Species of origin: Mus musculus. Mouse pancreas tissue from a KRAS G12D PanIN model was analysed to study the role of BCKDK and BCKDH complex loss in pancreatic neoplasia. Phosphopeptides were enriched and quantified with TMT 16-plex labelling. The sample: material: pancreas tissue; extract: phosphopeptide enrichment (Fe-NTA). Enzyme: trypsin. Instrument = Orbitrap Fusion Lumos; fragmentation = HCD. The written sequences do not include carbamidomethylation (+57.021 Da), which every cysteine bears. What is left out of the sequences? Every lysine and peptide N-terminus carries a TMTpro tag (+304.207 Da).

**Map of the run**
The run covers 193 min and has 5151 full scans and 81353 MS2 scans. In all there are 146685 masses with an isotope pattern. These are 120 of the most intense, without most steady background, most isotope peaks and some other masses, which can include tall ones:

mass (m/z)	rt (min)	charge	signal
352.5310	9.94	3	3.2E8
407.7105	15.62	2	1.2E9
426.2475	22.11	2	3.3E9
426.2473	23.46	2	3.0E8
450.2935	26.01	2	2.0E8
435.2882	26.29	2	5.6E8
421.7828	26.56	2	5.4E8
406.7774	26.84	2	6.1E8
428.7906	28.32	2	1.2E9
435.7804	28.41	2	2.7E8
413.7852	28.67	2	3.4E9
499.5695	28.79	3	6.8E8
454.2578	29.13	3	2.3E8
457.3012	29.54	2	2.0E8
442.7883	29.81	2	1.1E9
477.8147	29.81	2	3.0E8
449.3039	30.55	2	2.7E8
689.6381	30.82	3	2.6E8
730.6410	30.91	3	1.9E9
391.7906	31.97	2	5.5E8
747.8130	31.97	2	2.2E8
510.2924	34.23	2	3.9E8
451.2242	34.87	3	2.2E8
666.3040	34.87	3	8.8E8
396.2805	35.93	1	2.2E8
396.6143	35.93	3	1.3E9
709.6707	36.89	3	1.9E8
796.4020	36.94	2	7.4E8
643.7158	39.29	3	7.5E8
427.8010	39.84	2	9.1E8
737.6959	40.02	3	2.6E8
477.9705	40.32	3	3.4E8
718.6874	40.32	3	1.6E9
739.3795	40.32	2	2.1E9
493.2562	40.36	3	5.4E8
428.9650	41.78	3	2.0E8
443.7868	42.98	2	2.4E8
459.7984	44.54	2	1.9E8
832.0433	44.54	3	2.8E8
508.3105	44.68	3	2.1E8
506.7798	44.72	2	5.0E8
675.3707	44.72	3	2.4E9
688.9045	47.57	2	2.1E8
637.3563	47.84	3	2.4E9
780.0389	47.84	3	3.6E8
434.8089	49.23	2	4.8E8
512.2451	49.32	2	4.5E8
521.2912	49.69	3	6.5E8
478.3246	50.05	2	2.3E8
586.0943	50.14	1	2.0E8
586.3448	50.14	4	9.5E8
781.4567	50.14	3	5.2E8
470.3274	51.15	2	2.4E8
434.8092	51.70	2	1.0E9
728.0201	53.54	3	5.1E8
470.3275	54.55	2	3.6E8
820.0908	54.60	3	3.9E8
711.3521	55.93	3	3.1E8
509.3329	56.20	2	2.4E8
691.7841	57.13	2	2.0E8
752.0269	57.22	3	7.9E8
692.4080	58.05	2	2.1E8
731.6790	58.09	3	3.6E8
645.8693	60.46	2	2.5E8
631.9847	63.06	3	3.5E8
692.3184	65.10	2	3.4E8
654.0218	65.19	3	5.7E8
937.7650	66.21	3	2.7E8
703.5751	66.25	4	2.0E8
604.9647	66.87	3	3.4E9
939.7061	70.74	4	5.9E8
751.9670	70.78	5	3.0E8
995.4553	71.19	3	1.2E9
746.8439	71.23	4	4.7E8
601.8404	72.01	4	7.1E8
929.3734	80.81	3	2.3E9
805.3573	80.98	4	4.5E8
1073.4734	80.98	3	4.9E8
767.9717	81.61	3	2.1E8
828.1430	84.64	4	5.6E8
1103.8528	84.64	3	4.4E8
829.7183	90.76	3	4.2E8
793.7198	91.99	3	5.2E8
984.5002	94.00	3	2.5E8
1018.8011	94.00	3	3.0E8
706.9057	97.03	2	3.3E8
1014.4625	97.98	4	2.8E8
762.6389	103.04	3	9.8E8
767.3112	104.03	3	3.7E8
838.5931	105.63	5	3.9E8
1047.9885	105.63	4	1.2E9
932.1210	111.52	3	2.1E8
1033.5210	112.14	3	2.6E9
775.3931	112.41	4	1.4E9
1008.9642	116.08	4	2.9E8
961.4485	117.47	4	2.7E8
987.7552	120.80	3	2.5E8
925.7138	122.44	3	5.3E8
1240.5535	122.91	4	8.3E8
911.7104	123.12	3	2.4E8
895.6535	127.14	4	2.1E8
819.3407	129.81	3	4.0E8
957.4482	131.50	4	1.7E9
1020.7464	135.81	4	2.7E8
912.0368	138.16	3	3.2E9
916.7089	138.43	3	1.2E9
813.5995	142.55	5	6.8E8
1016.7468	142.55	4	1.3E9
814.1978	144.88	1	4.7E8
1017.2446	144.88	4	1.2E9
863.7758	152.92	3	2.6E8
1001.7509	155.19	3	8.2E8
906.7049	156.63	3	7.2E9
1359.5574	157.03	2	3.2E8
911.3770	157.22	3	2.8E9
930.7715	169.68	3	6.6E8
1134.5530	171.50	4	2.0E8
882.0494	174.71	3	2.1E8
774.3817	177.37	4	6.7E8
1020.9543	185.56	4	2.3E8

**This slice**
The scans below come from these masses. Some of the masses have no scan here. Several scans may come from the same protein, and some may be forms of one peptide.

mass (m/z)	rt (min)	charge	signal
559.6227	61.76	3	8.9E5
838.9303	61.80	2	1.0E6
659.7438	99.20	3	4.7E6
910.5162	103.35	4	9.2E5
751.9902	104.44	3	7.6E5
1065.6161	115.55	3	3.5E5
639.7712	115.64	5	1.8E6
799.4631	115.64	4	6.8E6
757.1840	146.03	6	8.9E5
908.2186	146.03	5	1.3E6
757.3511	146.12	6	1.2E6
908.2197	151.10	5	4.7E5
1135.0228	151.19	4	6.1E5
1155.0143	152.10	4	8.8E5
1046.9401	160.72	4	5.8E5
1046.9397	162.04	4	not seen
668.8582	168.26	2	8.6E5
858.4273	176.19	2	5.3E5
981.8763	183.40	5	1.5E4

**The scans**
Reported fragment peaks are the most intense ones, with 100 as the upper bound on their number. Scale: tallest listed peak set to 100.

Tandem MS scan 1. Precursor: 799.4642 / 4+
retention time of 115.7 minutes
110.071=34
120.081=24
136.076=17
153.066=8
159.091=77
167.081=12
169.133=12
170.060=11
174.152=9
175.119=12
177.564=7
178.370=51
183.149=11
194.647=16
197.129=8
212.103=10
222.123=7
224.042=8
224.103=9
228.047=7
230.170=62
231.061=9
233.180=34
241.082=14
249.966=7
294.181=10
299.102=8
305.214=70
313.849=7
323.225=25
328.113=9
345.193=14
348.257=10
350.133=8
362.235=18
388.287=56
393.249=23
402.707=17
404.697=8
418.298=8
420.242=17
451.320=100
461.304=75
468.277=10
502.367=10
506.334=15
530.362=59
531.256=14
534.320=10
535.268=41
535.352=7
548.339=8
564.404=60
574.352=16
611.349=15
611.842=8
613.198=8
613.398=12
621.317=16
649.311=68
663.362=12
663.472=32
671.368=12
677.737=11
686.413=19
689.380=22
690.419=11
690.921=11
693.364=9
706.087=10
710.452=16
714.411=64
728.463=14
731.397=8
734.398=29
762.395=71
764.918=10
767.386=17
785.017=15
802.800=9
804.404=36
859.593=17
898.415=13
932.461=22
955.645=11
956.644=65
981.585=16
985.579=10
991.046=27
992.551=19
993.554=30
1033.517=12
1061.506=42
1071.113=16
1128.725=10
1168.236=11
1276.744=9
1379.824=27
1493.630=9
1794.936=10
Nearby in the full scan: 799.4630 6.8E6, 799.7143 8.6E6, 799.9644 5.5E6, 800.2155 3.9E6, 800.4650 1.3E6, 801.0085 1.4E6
Fragment assignments: [(294.181, "internal-PPV"), (305.214, "whole tag"), (393.249, "internal-PPVV"), (420.242, "b1"), (451.320, "y1"), (506.334, "internal-PPVVI"), (535.268, "b2"), (564.404, "y2"), (621.317, "a3"), (649.311, "b3"), (663.472, "y3"), (734.398, "a4"), (762.395, "b4"), (764.918, "b11^2"), (785.017, "y9-H3PO4^2"), (859.593, "y5"), (956.644, "y6"), (1071.113, "b14-H3PO4^2"), (1168.236, "y16-H3PO4^2")]
Top candidate: DDNLPLTEAVRPKT[Phospho]PPVVIK (confident, 98%)

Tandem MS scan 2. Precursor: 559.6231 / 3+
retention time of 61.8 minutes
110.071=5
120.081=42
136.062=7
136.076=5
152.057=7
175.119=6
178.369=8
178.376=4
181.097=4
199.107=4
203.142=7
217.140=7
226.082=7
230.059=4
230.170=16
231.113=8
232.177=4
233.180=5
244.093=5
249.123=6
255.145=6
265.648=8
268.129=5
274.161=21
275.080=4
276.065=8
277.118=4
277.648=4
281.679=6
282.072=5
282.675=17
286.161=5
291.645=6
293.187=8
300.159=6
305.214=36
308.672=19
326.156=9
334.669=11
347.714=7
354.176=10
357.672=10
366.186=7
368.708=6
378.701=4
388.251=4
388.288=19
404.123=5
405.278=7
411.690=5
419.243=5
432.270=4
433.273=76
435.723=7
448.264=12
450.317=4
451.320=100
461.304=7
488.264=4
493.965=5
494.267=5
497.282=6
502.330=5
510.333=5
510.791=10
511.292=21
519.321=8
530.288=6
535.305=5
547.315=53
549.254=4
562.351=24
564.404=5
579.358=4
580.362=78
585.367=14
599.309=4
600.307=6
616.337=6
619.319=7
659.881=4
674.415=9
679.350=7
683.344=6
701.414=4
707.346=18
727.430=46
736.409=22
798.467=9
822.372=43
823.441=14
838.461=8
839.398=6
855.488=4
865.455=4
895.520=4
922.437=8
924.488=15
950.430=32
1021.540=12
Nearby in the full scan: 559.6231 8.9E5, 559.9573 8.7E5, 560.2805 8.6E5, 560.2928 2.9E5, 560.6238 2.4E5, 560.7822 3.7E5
Fragment assignments: [(120.081, "Imm-F"), (244.093, "internal-DQ"), (249.123, "internal-FE-CO"), (275.080, "internal-NC"), (276.065, "internal-CD"), (277.118, "internal-FE"), (281.679, "y2-H2O^2"), (305.214, "whole tag"), (404.123, "internal-CDQ"), (405.278, "a1"), (419.243, "y4-H2O^2"), (433.273, "b1"), (451.320, "y1"), (519.321, "a2"), (530.288, "b2-NH3"), (547.315, "b2"), (562.351, "y2-H2O"), (580.362, "y2"), (679.350, "a3"), (707.346, "b3"), (727.430, "y3"), (822.372, "b4"), (838.461, "y4-NH3"), (855.488, "y4"), (922.437, "a5"), (950.430, "b5")]
Top candidate: QNCDQFEK (confident, 99%)

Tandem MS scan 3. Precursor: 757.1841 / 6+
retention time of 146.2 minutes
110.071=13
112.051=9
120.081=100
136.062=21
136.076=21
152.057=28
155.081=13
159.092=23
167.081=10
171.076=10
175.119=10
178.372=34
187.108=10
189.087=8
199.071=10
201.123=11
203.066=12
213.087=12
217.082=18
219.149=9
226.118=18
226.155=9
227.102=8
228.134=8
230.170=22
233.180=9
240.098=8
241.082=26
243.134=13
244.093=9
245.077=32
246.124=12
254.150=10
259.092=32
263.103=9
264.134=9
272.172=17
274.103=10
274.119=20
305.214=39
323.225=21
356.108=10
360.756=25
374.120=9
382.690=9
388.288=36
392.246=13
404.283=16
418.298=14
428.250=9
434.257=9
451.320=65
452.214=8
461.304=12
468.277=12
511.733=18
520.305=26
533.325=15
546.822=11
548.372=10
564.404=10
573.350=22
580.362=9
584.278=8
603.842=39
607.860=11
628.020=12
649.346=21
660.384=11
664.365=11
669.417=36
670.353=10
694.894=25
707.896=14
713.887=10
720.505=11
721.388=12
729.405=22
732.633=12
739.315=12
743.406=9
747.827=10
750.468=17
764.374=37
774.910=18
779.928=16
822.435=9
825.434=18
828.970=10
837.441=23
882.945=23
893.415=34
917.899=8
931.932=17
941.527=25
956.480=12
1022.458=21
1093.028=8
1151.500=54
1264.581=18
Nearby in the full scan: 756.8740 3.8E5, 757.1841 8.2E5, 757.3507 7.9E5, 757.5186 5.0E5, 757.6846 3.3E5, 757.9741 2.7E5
Fragment assignments: [(120.081, "Imm-F"), (254.150, "internal-PGV"), (274.103, "internal-SDA"), (305.214, "whole tag"), (356.108, "internal-EDE-H2O"), (360.756, "y3^2"), (374.120, "internal-EDE"), (392.246, "b1"), (451.320, "y1"), (520.305, "b2"), (546.822, "y6^2"), (603.842, "y7^2"), (649.346, "b3"), (660.384, "y8^2"), (694.894, "y9-H3PO4^2"), (720.505, "y3"), (764.374, "b4"), (774.910, "y10-H3PO4^2"), (825.434, "y11-H3PO4^2"), (882.945, "y12-H3PO4^2"), (893.415, "b5"), (931.932, "y12^2"), (956.480, "y13-H3PO4^2"), (1022.458, "b6"), (1093.028, "y16-H3PO4^2"), (1151.500, "b7"), (1264.581, "b8")]
Top candidate: SQEDEEEISTSPGVSEFVSDAFDTCS[Phospho]LNQEDLRK picked at isotope +1 (confident, 98%)

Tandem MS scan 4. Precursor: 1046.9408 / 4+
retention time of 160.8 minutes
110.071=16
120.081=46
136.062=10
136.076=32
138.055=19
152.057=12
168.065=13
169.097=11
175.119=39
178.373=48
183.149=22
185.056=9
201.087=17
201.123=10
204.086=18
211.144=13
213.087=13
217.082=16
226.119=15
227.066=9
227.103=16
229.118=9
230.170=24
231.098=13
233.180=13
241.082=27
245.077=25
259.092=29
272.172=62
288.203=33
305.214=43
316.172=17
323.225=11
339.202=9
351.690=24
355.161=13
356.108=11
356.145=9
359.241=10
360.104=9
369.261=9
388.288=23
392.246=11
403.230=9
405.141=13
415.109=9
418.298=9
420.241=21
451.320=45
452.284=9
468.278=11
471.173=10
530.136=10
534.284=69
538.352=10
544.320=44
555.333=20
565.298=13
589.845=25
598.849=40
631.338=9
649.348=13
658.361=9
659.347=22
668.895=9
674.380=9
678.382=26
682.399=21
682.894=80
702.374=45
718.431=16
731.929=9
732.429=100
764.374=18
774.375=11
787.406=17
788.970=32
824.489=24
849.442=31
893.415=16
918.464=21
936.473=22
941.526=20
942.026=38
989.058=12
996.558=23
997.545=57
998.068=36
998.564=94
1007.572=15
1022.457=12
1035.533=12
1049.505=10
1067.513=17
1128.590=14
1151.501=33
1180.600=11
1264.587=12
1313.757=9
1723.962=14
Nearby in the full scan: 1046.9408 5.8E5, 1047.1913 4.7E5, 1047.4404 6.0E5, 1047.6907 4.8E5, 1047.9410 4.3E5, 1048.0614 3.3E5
Fragment assignments: [(120.081, "Imm-F"), (175.119, "y1"), (288.203, "y2"), (305.214, "whole tag"), (392.246, "b1"), (403.230, "y3"), (631.338, "b3-H2O"), (649.348, "b3"), (764.374, "b4"), (774.375, "y6"), (893.415, "b5"), (1022.457, "b6"), (1151.501, "b7"), (1264.587, "b8")]
Top candidate: SQEDEEEIS[Phospho]TS[Phospho]PGVSEFVSDAFDTCSLNQEDLR (unlikely, 15%); else SQEDEEEISTS[Phospho]PGVSEFVS[Phospho]DAFDTCSLNQEDLR (unlikely, 10%); else SQEDEEEISTS[Phospho]PGVS[Phospho]EFVSDAFDTCSLNQEDLR (unlikely, 10%); else SQEDEEEISTS[Phospho]PGVSEFVSDAFDTCS[Phospho]LNQEDLR (unlikely, 10%); else none of these (possible, 55%)
The fragments leave the site open.

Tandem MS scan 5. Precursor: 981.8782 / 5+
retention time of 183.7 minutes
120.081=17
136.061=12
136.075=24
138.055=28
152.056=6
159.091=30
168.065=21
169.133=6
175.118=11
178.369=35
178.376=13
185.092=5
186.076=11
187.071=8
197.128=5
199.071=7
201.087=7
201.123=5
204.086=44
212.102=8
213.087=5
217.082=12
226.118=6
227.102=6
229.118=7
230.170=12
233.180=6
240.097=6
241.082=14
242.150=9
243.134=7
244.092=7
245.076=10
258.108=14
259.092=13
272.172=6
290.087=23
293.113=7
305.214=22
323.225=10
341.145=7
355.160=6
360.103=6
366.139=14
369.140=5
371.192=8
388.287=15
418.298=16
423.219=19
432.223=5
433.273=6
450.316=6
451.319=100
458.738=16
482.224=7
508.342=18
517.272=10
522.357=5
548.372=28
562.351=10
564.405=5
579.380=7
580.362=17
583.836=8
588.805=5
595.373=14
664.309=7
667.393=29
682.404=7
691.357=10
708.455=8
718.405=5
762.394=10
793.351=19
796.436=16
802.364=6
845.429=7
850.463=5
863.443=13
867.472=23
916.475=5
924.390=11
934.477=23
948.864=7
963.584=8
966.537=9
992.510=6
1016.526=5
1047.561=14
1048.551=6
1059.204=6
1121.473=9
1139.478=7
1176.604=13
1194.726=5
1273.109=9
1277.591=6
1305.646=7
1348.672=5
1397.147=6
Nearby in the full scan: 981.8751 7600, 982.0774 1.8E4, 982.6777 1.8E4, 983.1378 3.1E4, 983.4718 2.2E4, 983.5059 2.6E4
Fragment assignments: [(136.075, "Imm-Y"), (159.091, "Imm-W"), (305.214, "whole tag"), (371.192, "internal-ELQ"), (433.273, "b1"), (451.319, "y1"), (562.351, "y2-H2O"), (580.362, "y2"), (667.393, "y3"), (691.357, "b3"), (762.394, "b4"), (796.436, "y4"), (845.429, "b5-H2O"), (863.443, "b5"), (867.472, "y5"), (916.475, "b6-H2O"), (934.477, "b6"), (966.537, "y6"), (1047.561, "b7"), (1176.604, "b8"), (1305.646, "b9"), (1397.147, "b18^2")]
Top candidate: QEEATALEEDS[Phospho]TDWEKELQQELQEYEVVAESEK (possible, 55%); else QEEATALEEDST[Phospho]DWEKELQQELQEYEVVAESEK (unlikely, 25%); else QEEATALEEDSTDWEKELQQELQEY[Phospho]EVVAESEK (unlikely, 5%)
The fragments leave the site open.

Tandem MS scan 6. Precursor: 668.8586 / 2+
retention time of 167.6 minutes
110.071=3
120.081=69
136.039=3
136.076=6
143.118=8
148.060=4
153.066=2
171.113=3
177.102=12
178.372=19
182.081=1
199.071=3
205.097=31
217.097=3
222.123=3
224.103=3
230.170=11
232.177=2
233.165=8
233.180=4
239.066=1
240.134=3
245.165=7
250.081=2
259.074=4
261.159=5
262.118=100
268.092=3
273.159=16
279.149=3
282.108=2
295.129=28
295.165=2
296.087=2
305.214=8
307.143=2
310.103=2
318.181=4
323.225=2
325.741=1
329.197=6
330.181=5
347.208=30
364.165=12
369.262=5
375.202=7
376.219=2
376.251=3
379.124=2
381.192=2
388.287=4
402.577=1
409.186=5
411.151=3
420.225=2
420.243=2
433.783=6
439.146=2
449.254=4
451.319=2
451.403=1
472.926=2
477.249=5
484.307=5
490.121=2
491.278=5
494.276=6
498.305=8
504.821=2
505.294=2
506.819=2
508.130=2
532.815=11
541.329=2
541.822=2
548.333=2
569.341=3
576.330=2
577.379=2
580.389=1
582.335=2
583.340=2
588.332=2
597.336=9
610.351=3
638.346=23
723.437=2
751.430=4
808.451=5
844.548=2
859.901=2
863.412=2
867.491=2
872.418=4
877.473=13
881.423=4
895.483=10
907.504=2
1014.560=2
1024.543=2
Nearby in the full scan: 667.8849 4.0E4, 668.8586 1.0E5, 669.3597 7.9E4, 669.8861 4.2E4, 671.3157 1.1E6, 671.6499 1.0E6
Fragment assignments: [(120.081, "Imm-F"), (136.076, "Imm-Y"), (182.081, "y1"), (295.165, "y2"), (305.214, "whole tag"), (318.181, "internal-FLG"), (420.243, "b1"), (491.278, "b2"), (610.351, "a3"), (638.346, "b3"), (723.437, "a4"), (751.430, "b4"), (808.451, "b5"), (867.491, "a6"), (877.473, "b6-H2O"), (895.483, "b6"), (1024.543, "b7-H2O")]
Top candidate: DAFLGSFLY (probable, 90%)

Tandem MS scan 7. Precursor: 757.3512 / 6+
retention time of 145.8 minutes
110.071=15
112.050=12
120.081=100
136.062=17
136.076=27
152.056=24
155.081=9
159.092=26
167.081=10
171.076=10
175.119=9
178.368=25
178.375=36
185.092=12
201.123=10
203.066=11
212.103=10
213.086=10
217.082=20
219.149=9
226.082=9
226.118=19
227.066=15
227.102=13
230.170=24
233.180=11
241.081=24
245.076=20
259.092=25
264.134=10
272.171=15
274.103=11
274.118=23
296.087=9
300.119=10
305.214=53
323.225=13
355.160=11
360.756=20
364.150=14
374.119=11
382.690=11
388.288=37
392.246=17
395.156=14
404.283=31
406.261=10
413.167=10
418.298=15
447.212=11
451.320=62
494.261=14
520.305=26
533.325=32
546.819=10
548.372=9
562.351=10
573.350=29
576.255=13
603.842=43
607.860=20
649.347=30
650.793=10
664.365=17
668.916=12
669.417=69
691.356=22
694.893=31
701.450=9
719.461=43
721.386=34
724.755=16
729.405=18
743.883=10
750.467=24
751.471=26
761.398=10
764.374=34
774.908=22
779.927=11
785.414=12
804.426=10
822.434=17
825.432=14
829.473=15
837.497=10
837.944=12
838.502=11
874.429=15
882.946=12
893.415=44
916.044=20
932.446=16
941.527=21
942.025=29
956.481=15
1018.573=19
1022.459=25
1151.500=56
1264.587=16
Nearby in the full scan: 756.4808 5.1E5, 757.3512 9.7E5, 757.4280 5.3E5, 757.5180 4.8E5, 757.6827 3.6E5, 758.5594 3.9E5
Fragment assignments: [(120.081, "Imm-F"), (274.103, "internal-SDA"), (305.214, "whole tag"), (360.756, "y3^2"), (364.150, "internal-SEF"), (374.119, "internal-EDE"), (392.246, "b1"), (451.320, "y1"), (520.305, "b2"), (546.819, "y6^2"), (603.842, "y7^2"), (649.347, "b3"), (694.893, "y9-H3PO4^2"), (743.883, "y9^2"), (764.374, "b4"), (774.908, "y10-H3PO4^2"), (825.432, "y11-H3PO4^2"), (874.429, "y11^2"), (882.946, "y12-H3PO4^2"), (893.415, "b5"), (956.481, "y13-H3PO4^2"), (1022.459, "b6"), (1151.500, "b7"), (1264.587, "b8")]
Top candidate: SQEDEEEISTSPGVSEFVSDAFDTCS[Phospho]LNQEDLRK picked at isotope +2 (confident, 99%)

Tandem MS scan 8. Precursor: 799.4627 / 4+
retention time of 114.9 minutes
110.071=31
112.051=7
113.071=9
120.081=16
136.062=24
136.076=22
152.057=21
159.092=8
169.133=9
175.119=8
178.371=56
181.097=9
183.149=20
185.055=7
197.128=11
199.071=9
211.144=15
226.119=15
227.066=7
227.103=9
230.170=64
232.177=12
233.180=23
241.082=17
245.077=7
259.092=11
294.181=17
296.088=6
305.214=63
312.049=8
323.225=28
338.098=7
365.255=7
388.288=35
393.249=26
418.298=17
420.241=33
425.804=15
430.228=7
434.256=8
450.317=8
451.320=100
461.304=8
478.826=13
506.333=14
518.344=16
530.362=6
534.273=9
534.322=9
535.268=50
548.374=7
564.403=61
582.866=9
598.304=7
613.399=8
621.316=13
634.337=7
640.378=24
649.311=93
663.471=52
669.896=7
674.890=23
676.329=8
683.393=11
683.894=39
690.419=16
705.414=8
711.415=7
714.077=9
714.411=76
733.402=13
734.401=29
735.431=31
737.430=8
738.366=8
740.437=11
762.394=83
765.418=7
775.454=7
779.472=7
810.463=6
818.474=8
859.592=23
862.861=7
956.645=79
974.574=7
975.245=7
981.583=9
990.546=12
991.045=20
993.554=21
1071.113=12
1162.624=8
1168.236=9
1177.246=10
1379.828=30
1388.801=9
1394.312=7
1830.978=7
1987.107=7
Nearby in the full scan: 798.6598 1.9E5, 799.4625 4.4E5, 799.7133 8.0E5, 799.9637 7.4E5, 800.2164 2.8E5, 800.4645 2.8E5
The same precursor as scan 1. Recurring here: scan 1's b2, b3, b4, y1, y2, y3, y5 and y6.
Fragment assignments: [(294.181, "internal-PPV"), (305.214, "whole tag"), (393.249, "internal-PPVV"), (420.241, "b1"), (451.320, "y1"), (478.826, "y6^2"), (506.333, "internal-PPVVI"), (535.268, "b2"), (564.403, "y2"), (621.316, "a3"), (649.311, "b3"), (663.471, "y3"), (734.401, "a4"), (762.394, "b4"), (779.472, "y15^3"), (859.592, "y5"), (956.645, "y6"), (1071.113, "b14-H3PO4^2"), (1168.236, "y16-H3PO4^2")]
Top candidate: DDNLPLTEAVRPKT[Phospho]PPVVIK (likely, 70%); else DDNLPLT[Phospho]EAVRPKTPPVVIK (unlikely, 30%)
The fragments leave the site open.

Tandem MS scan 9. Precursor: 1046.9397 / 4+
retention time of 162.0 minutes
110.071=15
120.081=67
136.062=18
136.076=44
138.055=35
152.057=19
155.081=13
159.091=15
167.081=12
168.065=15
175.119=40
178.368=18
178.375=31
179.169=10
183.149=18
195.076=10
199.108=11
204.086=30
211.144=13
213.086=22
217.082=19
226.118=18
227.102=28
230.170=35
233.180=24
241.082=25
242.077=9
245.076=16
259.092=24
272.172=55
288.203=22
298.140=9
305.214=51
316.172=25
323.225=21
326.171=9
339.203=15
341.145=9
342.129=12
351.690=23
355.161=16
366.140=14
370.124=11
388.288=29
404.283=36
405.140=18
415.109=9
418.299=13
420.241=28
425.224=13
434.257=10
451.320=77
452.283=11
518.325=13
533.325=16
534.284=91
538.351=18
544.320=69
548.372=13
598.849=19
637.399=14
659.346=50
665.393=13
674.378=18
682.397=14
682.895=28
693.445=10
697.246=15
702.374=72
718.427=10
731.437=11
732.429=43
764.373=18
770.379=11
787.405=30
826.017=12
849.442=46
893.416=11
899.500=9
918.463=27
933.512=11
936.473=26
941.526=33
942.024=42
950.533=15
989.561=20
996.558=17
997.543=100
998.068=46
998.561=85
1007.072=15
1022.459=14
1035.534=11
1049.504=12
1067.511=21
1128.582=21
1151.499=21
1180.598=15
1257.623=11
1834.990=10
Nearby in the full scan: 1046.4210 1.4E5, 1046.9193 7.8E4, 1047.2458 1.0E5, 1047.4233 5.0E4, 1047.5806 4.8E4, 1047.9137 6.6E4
Fragment assignments: [(120.081, "Imm-F"), (175.119, "y1"), (288.203, "y2"), (305.214, "whole tag"), (764.373, "b4"), (893.416, "b5"), (1022.459, "b6"), (1151.499, "b7")]
Top candidate: SQEDEEEIS[Phospho]TS[Phospho]PGVSEFVSDAFDTCSLNQEDLR (unlikely, 15%); else SQEDEEEISTS[Phospho]PGVSEFVS[Phospho]DAFDTCSLNQEDLR (unlikely, 5%); else SQEDEEEISTS[Phospho]PGVS[Phospho]EFVSDAFDTCSLNQEDLR (unlikely, 5%); else none of these (likely, 75%)
The fragments leave the site open.

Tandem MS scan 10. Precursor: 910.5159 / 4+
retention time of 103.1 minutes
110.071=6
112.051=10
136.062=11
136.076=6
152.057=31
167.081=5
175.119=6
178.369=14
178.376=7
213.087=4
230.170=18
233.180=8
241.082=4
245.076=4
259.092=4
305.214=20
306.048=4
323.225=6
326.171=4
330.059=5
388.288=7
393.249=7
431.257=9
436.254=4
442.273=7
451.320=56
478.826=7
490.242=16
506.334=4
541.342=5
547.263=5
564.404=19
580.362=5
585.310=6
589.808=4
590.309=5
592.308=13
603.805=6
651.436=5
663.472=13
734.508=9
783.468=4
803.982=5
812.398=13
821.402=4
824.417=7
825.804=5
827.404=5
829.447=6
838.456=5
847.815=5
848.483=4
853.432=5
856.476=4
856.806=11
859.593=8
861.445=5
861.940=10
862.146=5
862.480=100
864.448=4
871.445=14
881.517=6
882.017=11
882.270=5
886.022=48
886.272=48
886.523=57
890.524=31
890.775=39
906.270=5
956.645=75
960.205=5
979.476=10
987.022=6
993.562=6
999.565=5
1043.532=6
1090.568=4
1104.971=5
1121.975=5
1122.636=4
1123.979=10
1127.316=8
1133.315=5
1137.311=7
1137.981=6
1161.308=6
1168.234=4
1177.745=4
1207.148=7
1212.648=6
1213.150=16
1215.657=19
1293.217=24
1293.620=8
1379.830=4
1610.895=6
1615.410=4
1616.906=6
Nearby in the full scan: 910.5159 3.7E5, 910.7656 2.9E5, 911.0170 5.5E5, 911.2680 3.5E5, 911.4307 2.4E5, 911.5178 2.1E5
Compared with scan 1, this peptide measures about 444.21 Da heavier. Recurring here: scan 1's y1, y2, y3, y5 and y6. Shifted by that mass, divided by the ion's charge: scan 1's b1 to 864.448 (b5 here), b2 to 979.476 (b6 here), b11^2 to 987.022 (b15^2 here).
Fragment assignments: [(305.214, "whole tag"), (393.249, "internal-PPVV"), (451.320, "y1"), (478.826, "y6^2"), (490.242, "b6^2"), (506.334, "internal-PPVVI"), (547.263, "b7^2"), (564.404, "y2"), (603.805, "b8^2"), (663.472, "y3"), (859.593, "y5"), (864.448, "b5"), (886.022, "prec-H3PO4^4"), (886.272, "prec-H3PO4^4+i"), (886.523, "prec-H3PO4^4+2i"), (956.645, "y6"), (979.476, "b6"), (987.022, "b15^2"), (1168.234, "y16-H3PO4^2"), (1293.217, "b18-H3PO4^2"), (1615.410, "y23-H2O^2")]
Top candidate: SSNRDDNLPLTEAVRPKT[Phospho]PPVVIK (probable, 85%); else none of these (unlikely, 15%)

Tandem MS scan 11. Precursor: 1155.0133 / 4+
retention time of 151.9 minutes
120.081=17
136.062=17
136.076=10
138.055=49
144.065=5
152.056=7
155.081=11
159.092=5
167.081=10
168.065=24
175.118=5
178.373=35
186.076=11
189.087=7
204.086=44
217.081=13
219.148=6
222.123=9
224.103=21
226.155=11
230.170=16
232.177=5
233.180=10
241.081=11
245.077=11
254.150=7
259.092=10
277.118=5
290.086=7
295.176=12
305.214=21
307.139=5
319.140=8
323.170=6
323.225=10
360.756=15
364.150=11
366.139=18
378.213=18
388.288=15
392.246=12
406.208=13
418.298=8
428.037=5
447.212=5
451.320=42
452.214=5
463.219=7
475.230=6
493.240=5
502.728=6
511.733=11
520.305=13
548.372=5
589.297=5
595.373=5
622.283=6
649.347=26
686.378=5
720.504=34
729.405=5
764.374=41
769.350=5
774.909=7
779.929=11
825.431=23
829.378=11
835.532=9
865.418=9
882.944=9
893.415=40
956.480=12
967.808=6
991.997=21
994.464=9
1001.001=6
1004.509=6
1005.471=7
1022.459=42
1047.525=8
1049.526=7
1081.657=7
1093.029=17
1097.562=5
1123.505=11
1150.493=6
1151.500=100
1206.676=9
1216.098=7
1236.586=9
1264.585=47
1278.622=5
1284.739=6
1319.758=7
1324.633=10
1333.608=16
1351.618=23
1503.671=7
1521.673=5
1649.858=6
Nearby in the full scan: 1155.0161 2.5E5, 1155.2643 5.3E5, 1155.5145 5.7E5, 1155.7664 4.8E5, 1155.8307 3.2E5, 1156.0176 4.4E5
Fragment assignments: [(120.081, "Imm-F"), (155.081, "internal-PG"), (189.087, "internal-ST"), (217.081, "internal-SE"), (241.081, "internal-EE-H2O"), (245.077, "internal-ED"), (254.150, "internal-PGV"), (259.092, "internal-EE"), (277.118, "internal-EF"), (305.214, "whole tag"), (360.756, "y3^2"), (364.150, "internal-SEF"), (392.246, "b1"), (451.320, "y1"), (463.219, "internal-VSEF"), (520.305, "b2"), (649.347, "b3"), (720.504, "y3"), (764.374, "b4"), (774.909, "y10-H3PO4^2"), (825.431, "y11-H3PO4^2"), (835.532, "y4"), (865.418, "y11-H2O^2"), (882.944, "y12-H3PO4^2"), (893.415, "b5"), (956.480, "y13-H3PO4^2"), (991.997, "y14-H3PO4^2"), (994.464, "a6"), (1005.471, "y13^2"), (1022.459, "b6"), (1093.029, "y16-H3PO4^2"), (1123.505, "a7"), (1151.500, "b7"), (1206.676, "y7"), (1216.098, "y18-H3PO4^2"), (1236.586, "a8"), (1264.585, "b8"), (1319.758, "y8"), (1333.608, "b9-H2O"), (1351.618, "b9"), (1521.673, "b11-H3PO4"), (1649.858, "y11-H3PO4")]
Top candidate: SQEDEEEISTS[Phospho]PGVSEFVSDAFDTCS[Phospho]LNQEDLRK (likely, 75%); else SQEDEEEISTSPGVS[Phospho]EFVSDAFDTCS[Phospho]LNQEDLRK (unlikely, 10%); else SQEDEEEISTS[Phospho]PGVSEFVSDAFDT[Phospho]CSLNQEDLRK (unlikely, 5%)
The fragments leave the site open.

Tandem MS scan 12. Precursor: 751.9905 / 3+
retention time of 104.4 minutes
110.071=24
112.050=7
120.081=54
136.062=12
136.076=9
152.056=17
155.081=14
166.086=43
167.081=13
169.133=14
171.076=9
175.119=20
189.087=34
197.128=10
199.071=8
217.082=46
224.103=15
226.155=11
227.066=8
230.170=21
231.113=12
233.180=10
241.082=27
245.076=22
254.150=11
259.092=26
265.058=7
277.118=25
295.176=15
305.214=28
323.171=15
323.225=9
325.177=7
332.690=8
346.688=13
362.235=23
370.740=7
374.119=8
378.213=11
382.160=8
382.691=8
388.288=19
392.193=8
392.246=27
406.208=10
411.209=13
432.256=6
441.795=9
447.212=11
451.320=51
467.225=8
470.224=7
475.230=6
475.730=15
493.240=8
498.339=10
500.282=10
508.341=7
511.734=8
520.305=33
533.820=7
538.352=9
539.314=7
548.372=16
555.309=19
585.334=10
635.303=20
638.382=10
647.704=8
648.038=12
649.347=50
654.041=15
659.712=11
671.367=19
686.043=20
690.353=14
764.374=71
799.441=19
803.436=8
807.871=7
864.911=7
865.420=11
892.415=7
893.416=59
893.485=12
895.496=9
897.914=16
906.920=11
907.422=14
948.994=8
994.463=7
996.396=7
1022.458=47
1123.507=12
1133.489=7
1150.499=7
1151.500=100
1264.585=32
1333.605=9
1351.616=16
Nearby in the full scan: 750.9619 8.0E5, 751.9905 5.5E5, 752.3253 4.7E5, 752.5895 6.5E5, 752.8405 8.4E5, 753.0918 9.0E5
Fragment assignments: [(120.081, "Imm-F"), (166.086, "y1"), (254.150, "internal-PGV"), (277.118, "y2-H2O"), (305.214, "whole tag"), (374.119, "internal-EDE"), (382.160, "y3"), (392.246, "b1"), (470.224, "internal-PGVSE"), (520.305, "b2"), (635.303, "y6"), (649.347, "b3"), (764.374, "b4"), (865.420, "a5"), (893.416, "b5"), (994.463, "a6"), (1022.458, "b6"), (1123.507, "a7"), (1133.489, "b7-H2O"), (1151.500, "b7"), (1264.585, "b8"), (1333.605, "b9-H2O"), (1351.616, "b9")]
Top candidate: SQEDEEEISTS[Phospho]PGVSEF (probable, 90%)

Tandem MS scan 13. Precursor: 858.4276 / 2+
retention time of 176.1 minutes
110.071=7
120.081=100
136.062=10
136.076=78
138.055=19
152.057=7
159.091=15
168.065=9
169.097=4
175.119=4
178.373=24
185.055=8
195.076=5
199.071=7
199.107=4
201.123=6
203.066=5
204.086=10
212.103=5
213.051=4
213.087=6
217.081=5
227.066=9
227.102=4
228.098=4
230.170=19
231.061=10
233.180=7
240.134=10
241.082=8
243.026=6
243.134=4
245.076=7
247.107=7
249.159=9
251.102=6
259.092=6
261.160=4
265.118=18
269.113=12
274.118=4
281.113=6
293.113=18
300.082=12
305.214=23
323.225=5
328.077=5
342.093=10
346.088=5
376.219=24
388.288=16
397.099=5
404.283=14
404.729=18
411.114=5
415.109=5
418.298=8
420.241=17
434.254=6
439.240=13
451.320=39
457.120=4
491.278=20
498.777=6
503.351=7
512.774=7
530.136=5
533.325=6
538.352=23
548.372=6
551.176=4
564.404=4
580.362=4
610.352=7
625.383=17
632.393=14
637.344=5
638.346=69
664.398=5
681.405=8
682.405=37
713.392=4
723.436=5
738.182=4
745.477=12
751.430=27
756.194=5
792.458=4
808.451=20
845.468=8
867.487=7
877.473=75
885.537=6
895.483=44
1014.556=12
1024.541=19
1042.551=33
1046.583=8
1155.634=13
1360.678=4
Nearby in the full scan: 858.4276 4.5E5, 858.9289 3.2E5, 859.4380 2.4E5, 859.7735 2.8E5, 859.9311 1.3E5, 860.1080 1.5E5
Compared with scan 6, this peptide measures about 379.14 Da heavier. The peaks in common include that scan's b1, b2, b3, b4, b5 and b6.
Fragment assignments: [(120.081, "Imm-F"), (136.076, "Imm-Y"), (251.102, "y2-H2O"), (261.160, "internal-FL"), (265.118, "internal-YE-CO"), (269.113, "y2"), (293.113, "internal-YE"), (305.214, "whole tag"), (420.241, "b1"), (491.278, "b2"), (610.352, "a3"), (638.346, "b3"), (723.436, "a4"), (751.430, "b4"), (808.451, "b5"), (867.487, "a6"), (877.473, "b6-H2O"), (895.483, "b6"), (1014.556, "a7"), (1024.541, "b7-H2O"), (1042.551, "b7"), (1155.634, "b8")]
Top candidate: DAFLGSFLYEYS (confident, 99%)

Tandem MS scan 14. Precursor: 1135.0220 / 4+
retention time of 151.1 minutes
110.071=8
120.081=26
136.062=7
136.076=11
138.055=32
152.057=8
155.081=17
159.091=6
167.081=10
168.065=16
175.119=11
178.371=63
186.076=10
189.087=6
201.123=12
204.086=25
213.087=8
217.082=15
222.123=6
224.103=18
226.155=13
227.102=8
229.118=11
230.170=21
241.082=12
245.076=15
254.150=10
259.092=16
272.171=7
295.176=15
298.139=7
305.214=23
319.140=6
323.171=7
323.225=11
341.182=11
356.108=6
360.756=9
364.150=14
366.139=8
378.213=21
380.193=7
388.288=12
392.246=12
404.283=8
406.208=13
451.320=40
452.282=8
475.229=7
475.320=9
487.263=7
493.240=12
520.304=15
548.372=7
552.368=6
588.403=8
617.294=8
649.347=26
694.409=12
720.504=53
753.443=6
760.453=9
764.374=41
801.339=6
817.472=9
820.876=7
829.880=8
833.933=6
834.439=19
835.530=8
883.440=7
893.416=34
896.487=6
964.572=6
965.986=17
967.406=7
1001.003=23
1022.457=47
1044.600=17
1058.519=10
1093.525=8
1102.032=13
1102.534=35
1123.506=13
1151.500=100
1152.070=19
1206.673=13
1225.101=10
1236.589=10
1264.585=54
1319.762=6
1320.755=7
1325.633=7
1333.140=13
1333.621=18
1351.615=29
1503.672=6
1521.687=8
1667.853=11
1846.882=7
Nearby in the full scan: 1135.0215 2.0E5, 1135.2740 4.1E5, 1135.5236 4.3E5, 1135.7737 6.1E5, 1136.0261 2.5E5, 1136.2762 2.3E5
Compared with scan 12, this peptide measures about 2283.11 Da heavier. The peaks in common include that scan's b2, b3, b4, b5, b6, b7, b8 and b9.
Fragment assignments: [(120.081, "Imm-F"), (155.081, "internal-PG"), (189.087, "internal-ST"), (201.123, "internal-IS"), (217.082, "internal-SE"), (229.118, "internal-DL"), (241.082, "internal-EE-H2O"), (245.076, "internal-ED"), (254.150, "internal-PGV"), (259.092, "internal-EE"), (305.214, "whole tag"), (341.182, "internal-PGVS"), (360.756, "y3^2"), (364.150, "internal-SEF"), (392.246, "b1"), (451.320, "y1"), (520.304, "b2"), (617.294, "internal-PGVSEF"), (649.347, "b3"), (720.504, "y3"), (764.374, "b4"), (834.439, "y11^2"), (835.530, "y4"), (883.440, "y12-NH3^2"), (893.416, "b5"), (964.572, "y5"), (1001.003, "y14^2"), (1022.457, "b6"), (1058.519, "y15^2"), (1093.525, "y16-NH3^2"), (1102.032, "y16^2"), (1123.506, "a7"), (1151.500, "b7"), (1206.673, "y7"), (1225.101, "y18^2"), (1236.589, "a8"), (1264.585, "b8"), (1319.762, "y8"), (1320.755, "y8+i"), (1333.140, "y20^2"), (1351.615, "b9"), (1521.687, "b11-H3PO4")]
Top candidate: SQEDEEEISTS[Phospho]PGVSEFVSDAFDTCSLNQEDLRK (probable, 90%)

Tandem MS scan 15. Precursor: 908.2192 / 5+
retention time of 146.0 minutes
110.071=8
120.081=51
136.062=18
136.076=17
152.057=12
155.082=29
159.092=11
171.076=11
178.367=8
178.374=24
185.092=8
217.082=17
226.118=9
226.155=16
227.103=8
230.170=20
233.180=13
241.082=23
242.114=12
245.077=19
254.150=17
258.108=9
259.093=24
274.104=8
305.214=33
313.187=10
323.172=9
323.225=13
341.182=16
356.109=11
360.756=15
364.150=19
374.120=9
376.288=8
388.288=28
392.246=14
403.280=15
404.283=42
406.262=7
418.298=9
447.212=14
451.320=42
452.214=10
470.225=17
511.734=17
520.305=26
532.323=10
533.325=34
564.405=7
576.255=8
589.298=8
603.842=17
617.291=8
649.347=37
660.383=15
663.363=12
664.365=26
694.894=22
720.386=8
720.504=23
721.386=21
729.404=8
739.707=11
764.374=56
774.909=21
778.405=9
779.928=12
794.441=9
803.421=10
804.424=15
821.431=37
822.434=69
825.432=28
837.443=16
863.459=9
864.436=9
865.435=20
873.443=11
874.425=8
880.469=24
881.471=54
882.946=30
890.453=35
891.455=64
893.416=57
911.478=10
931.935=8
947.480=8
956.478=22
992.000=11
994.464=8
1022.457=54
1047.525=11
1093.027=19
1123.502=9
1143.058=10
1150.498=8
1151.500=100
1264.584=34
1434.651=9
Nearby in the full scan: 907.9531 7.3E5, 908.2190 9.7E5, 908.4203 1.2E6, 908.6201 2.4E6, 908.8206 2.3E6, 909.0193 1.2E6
Same neutral mass as scan 14, at another charge, but 5 min earlier. A modification may sit on another residue here, which would move the fragments between the two sites. Recurring here: that scan's b4, b5, b6, b7, b8, y1, y3 and y3^2.
Fragment assignments: [(120.081, "Imm-F"), (242.114, "internal-SPG"), (254.150, "internal-PGV"), (274.104, "internal-SDA"), (305.214, "whole tag"), (341.182, "internal-SPGV"), (356.109, "internal-EDE-H2O"), (360.756, "y3^2"), (364.150, "internal-SEF"), (374.120, "internal-EDE"), (392.246, "b1"), (451.320, "y1"), (470.225, "internal-PGVSE"), (520.305, "b2"), (603.842, "y7^2"), (617.291, "internal-PGVSEF"), (649.347, "b3"), (660.383, "y8^2"), (694.894, "y9-H3PO4^2"), (720.504, "y3"), (764.374, "b4"), (774.909, "y10-H3PO4^2"), (825.432, "y11-H3PO4^2"), (874.425, "y11^2"), (882.946, "y12-H3PO4^2"), (893.416, "b5"), (931.935, "y12^2"), (956.478, "y13-H3PO4^2"), (992.000, "y14-H3PO4^2"), (994.464, "a6"), (1022.457, "b6"), (1093.027, "y16-H3PO4^2"), (1123.502, "a7"), (1151.500, "b7"), (1264.584, "b8"), (1434.651, "b10-H2O")]
Top candidate: SQEDEEEISTSPGVSEFVSDAFDTCS[Phospho]LNQEDLRK (confident, 99%)

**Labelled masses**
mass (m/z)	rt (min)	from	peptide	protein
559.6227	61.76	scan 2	QNCDQFEK	ALB of Bos taurus, a contaminant
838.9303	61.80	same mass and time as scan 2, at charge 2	QNCDQFEK	ALB of Bos taurus, a contaminant
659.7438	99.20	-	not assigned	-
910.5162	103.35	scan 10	SSNRDDNLPLTEAVRPKT[Phospho]PPVVIK	Syap1
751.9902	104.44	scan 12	SQEDEEEISTS[Phospho]PGVSEF	Syap1
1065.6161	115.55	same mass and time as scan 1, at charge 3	DDNLPLTEAVRPKT[Phospho]PPVVIK	Syap1
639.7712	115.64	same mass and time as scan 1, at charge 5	DDNLPLTEAVRPKT[Phospho]PPVVIK	Syap1
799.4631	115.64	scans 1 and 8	DDNLPLTEAVRPKT[Phospho]PPVVIK	Syap1
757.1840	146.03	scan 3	SQEDEEEISTSPGVSEFVSDAFDTCS[Phospho]LNQEDLRK picked at isotope +1	Syap1
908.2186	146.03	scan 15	SQEDEEEISTSPGVSEFVSDAFDTCS[Phospho]LNQEDLRK	Syap1
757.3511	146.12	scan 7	SQEDEEEISTSPGVSEFVSDAFDTCS[Phospho]LNQEDLRK picked at isotope +2	Syap1
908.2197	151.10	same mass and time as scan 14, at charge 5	SQEDEEEISTS[Phospho]PGVSEFVSDAFDTCSLNQEDLRK	Syap1
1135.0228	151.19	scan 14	SQEDEEEISTS[Phospho]PGVSEFVSDAFDTCSLNQEDLRK	Syap1
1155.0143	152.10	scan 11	SQEDEEEISTS[Phospho]PGVSEFVSDAFDTCS[Phospho]LNQEDLRK (site uncertain)	Syap1
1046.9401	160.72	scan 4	SQEDEEEIS[Phospho]TS[Phospho]PGVSEFVSDAFDTCSLNQEDLR (only a guess)	Syap1, if the peptide is right
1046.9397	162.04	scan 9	SQEDEEEIS[Phospho]TS[Phospho]PGVSEFVSDAFDTCSLNQEDLR (only a guess)	Syap1, if the peptide is right
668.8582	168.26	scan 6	DAFLGSFLY	ALB of Bos taurus, a contaminant
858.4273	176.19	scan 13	DAFLGSFLYEYS	ALB of Bos taurus, a contaminant
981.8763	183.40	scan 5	QEEATALEEDS[Phospho]TDWEKELQQELQEYEVVAESEK (site uncertain)	Syap1

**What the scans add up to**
- Scans 1, 3, 5, 7, 8, 10, 11, 12, 14 and 15: 5 peptides of Synapse-associated protein 1 (Syap1, Q9D5V6). These scans cover residues 245-268, 273-306 and 317-349 of its 365 residues. Scans 4 and 9 may belong here too.
- Scans 2, 6 and 13: 3 peptides of Albumin (ALB, P02769, Bos taurus), a common contaminant. These scans cover residues 347-358 and 413-420 of its 607 residues.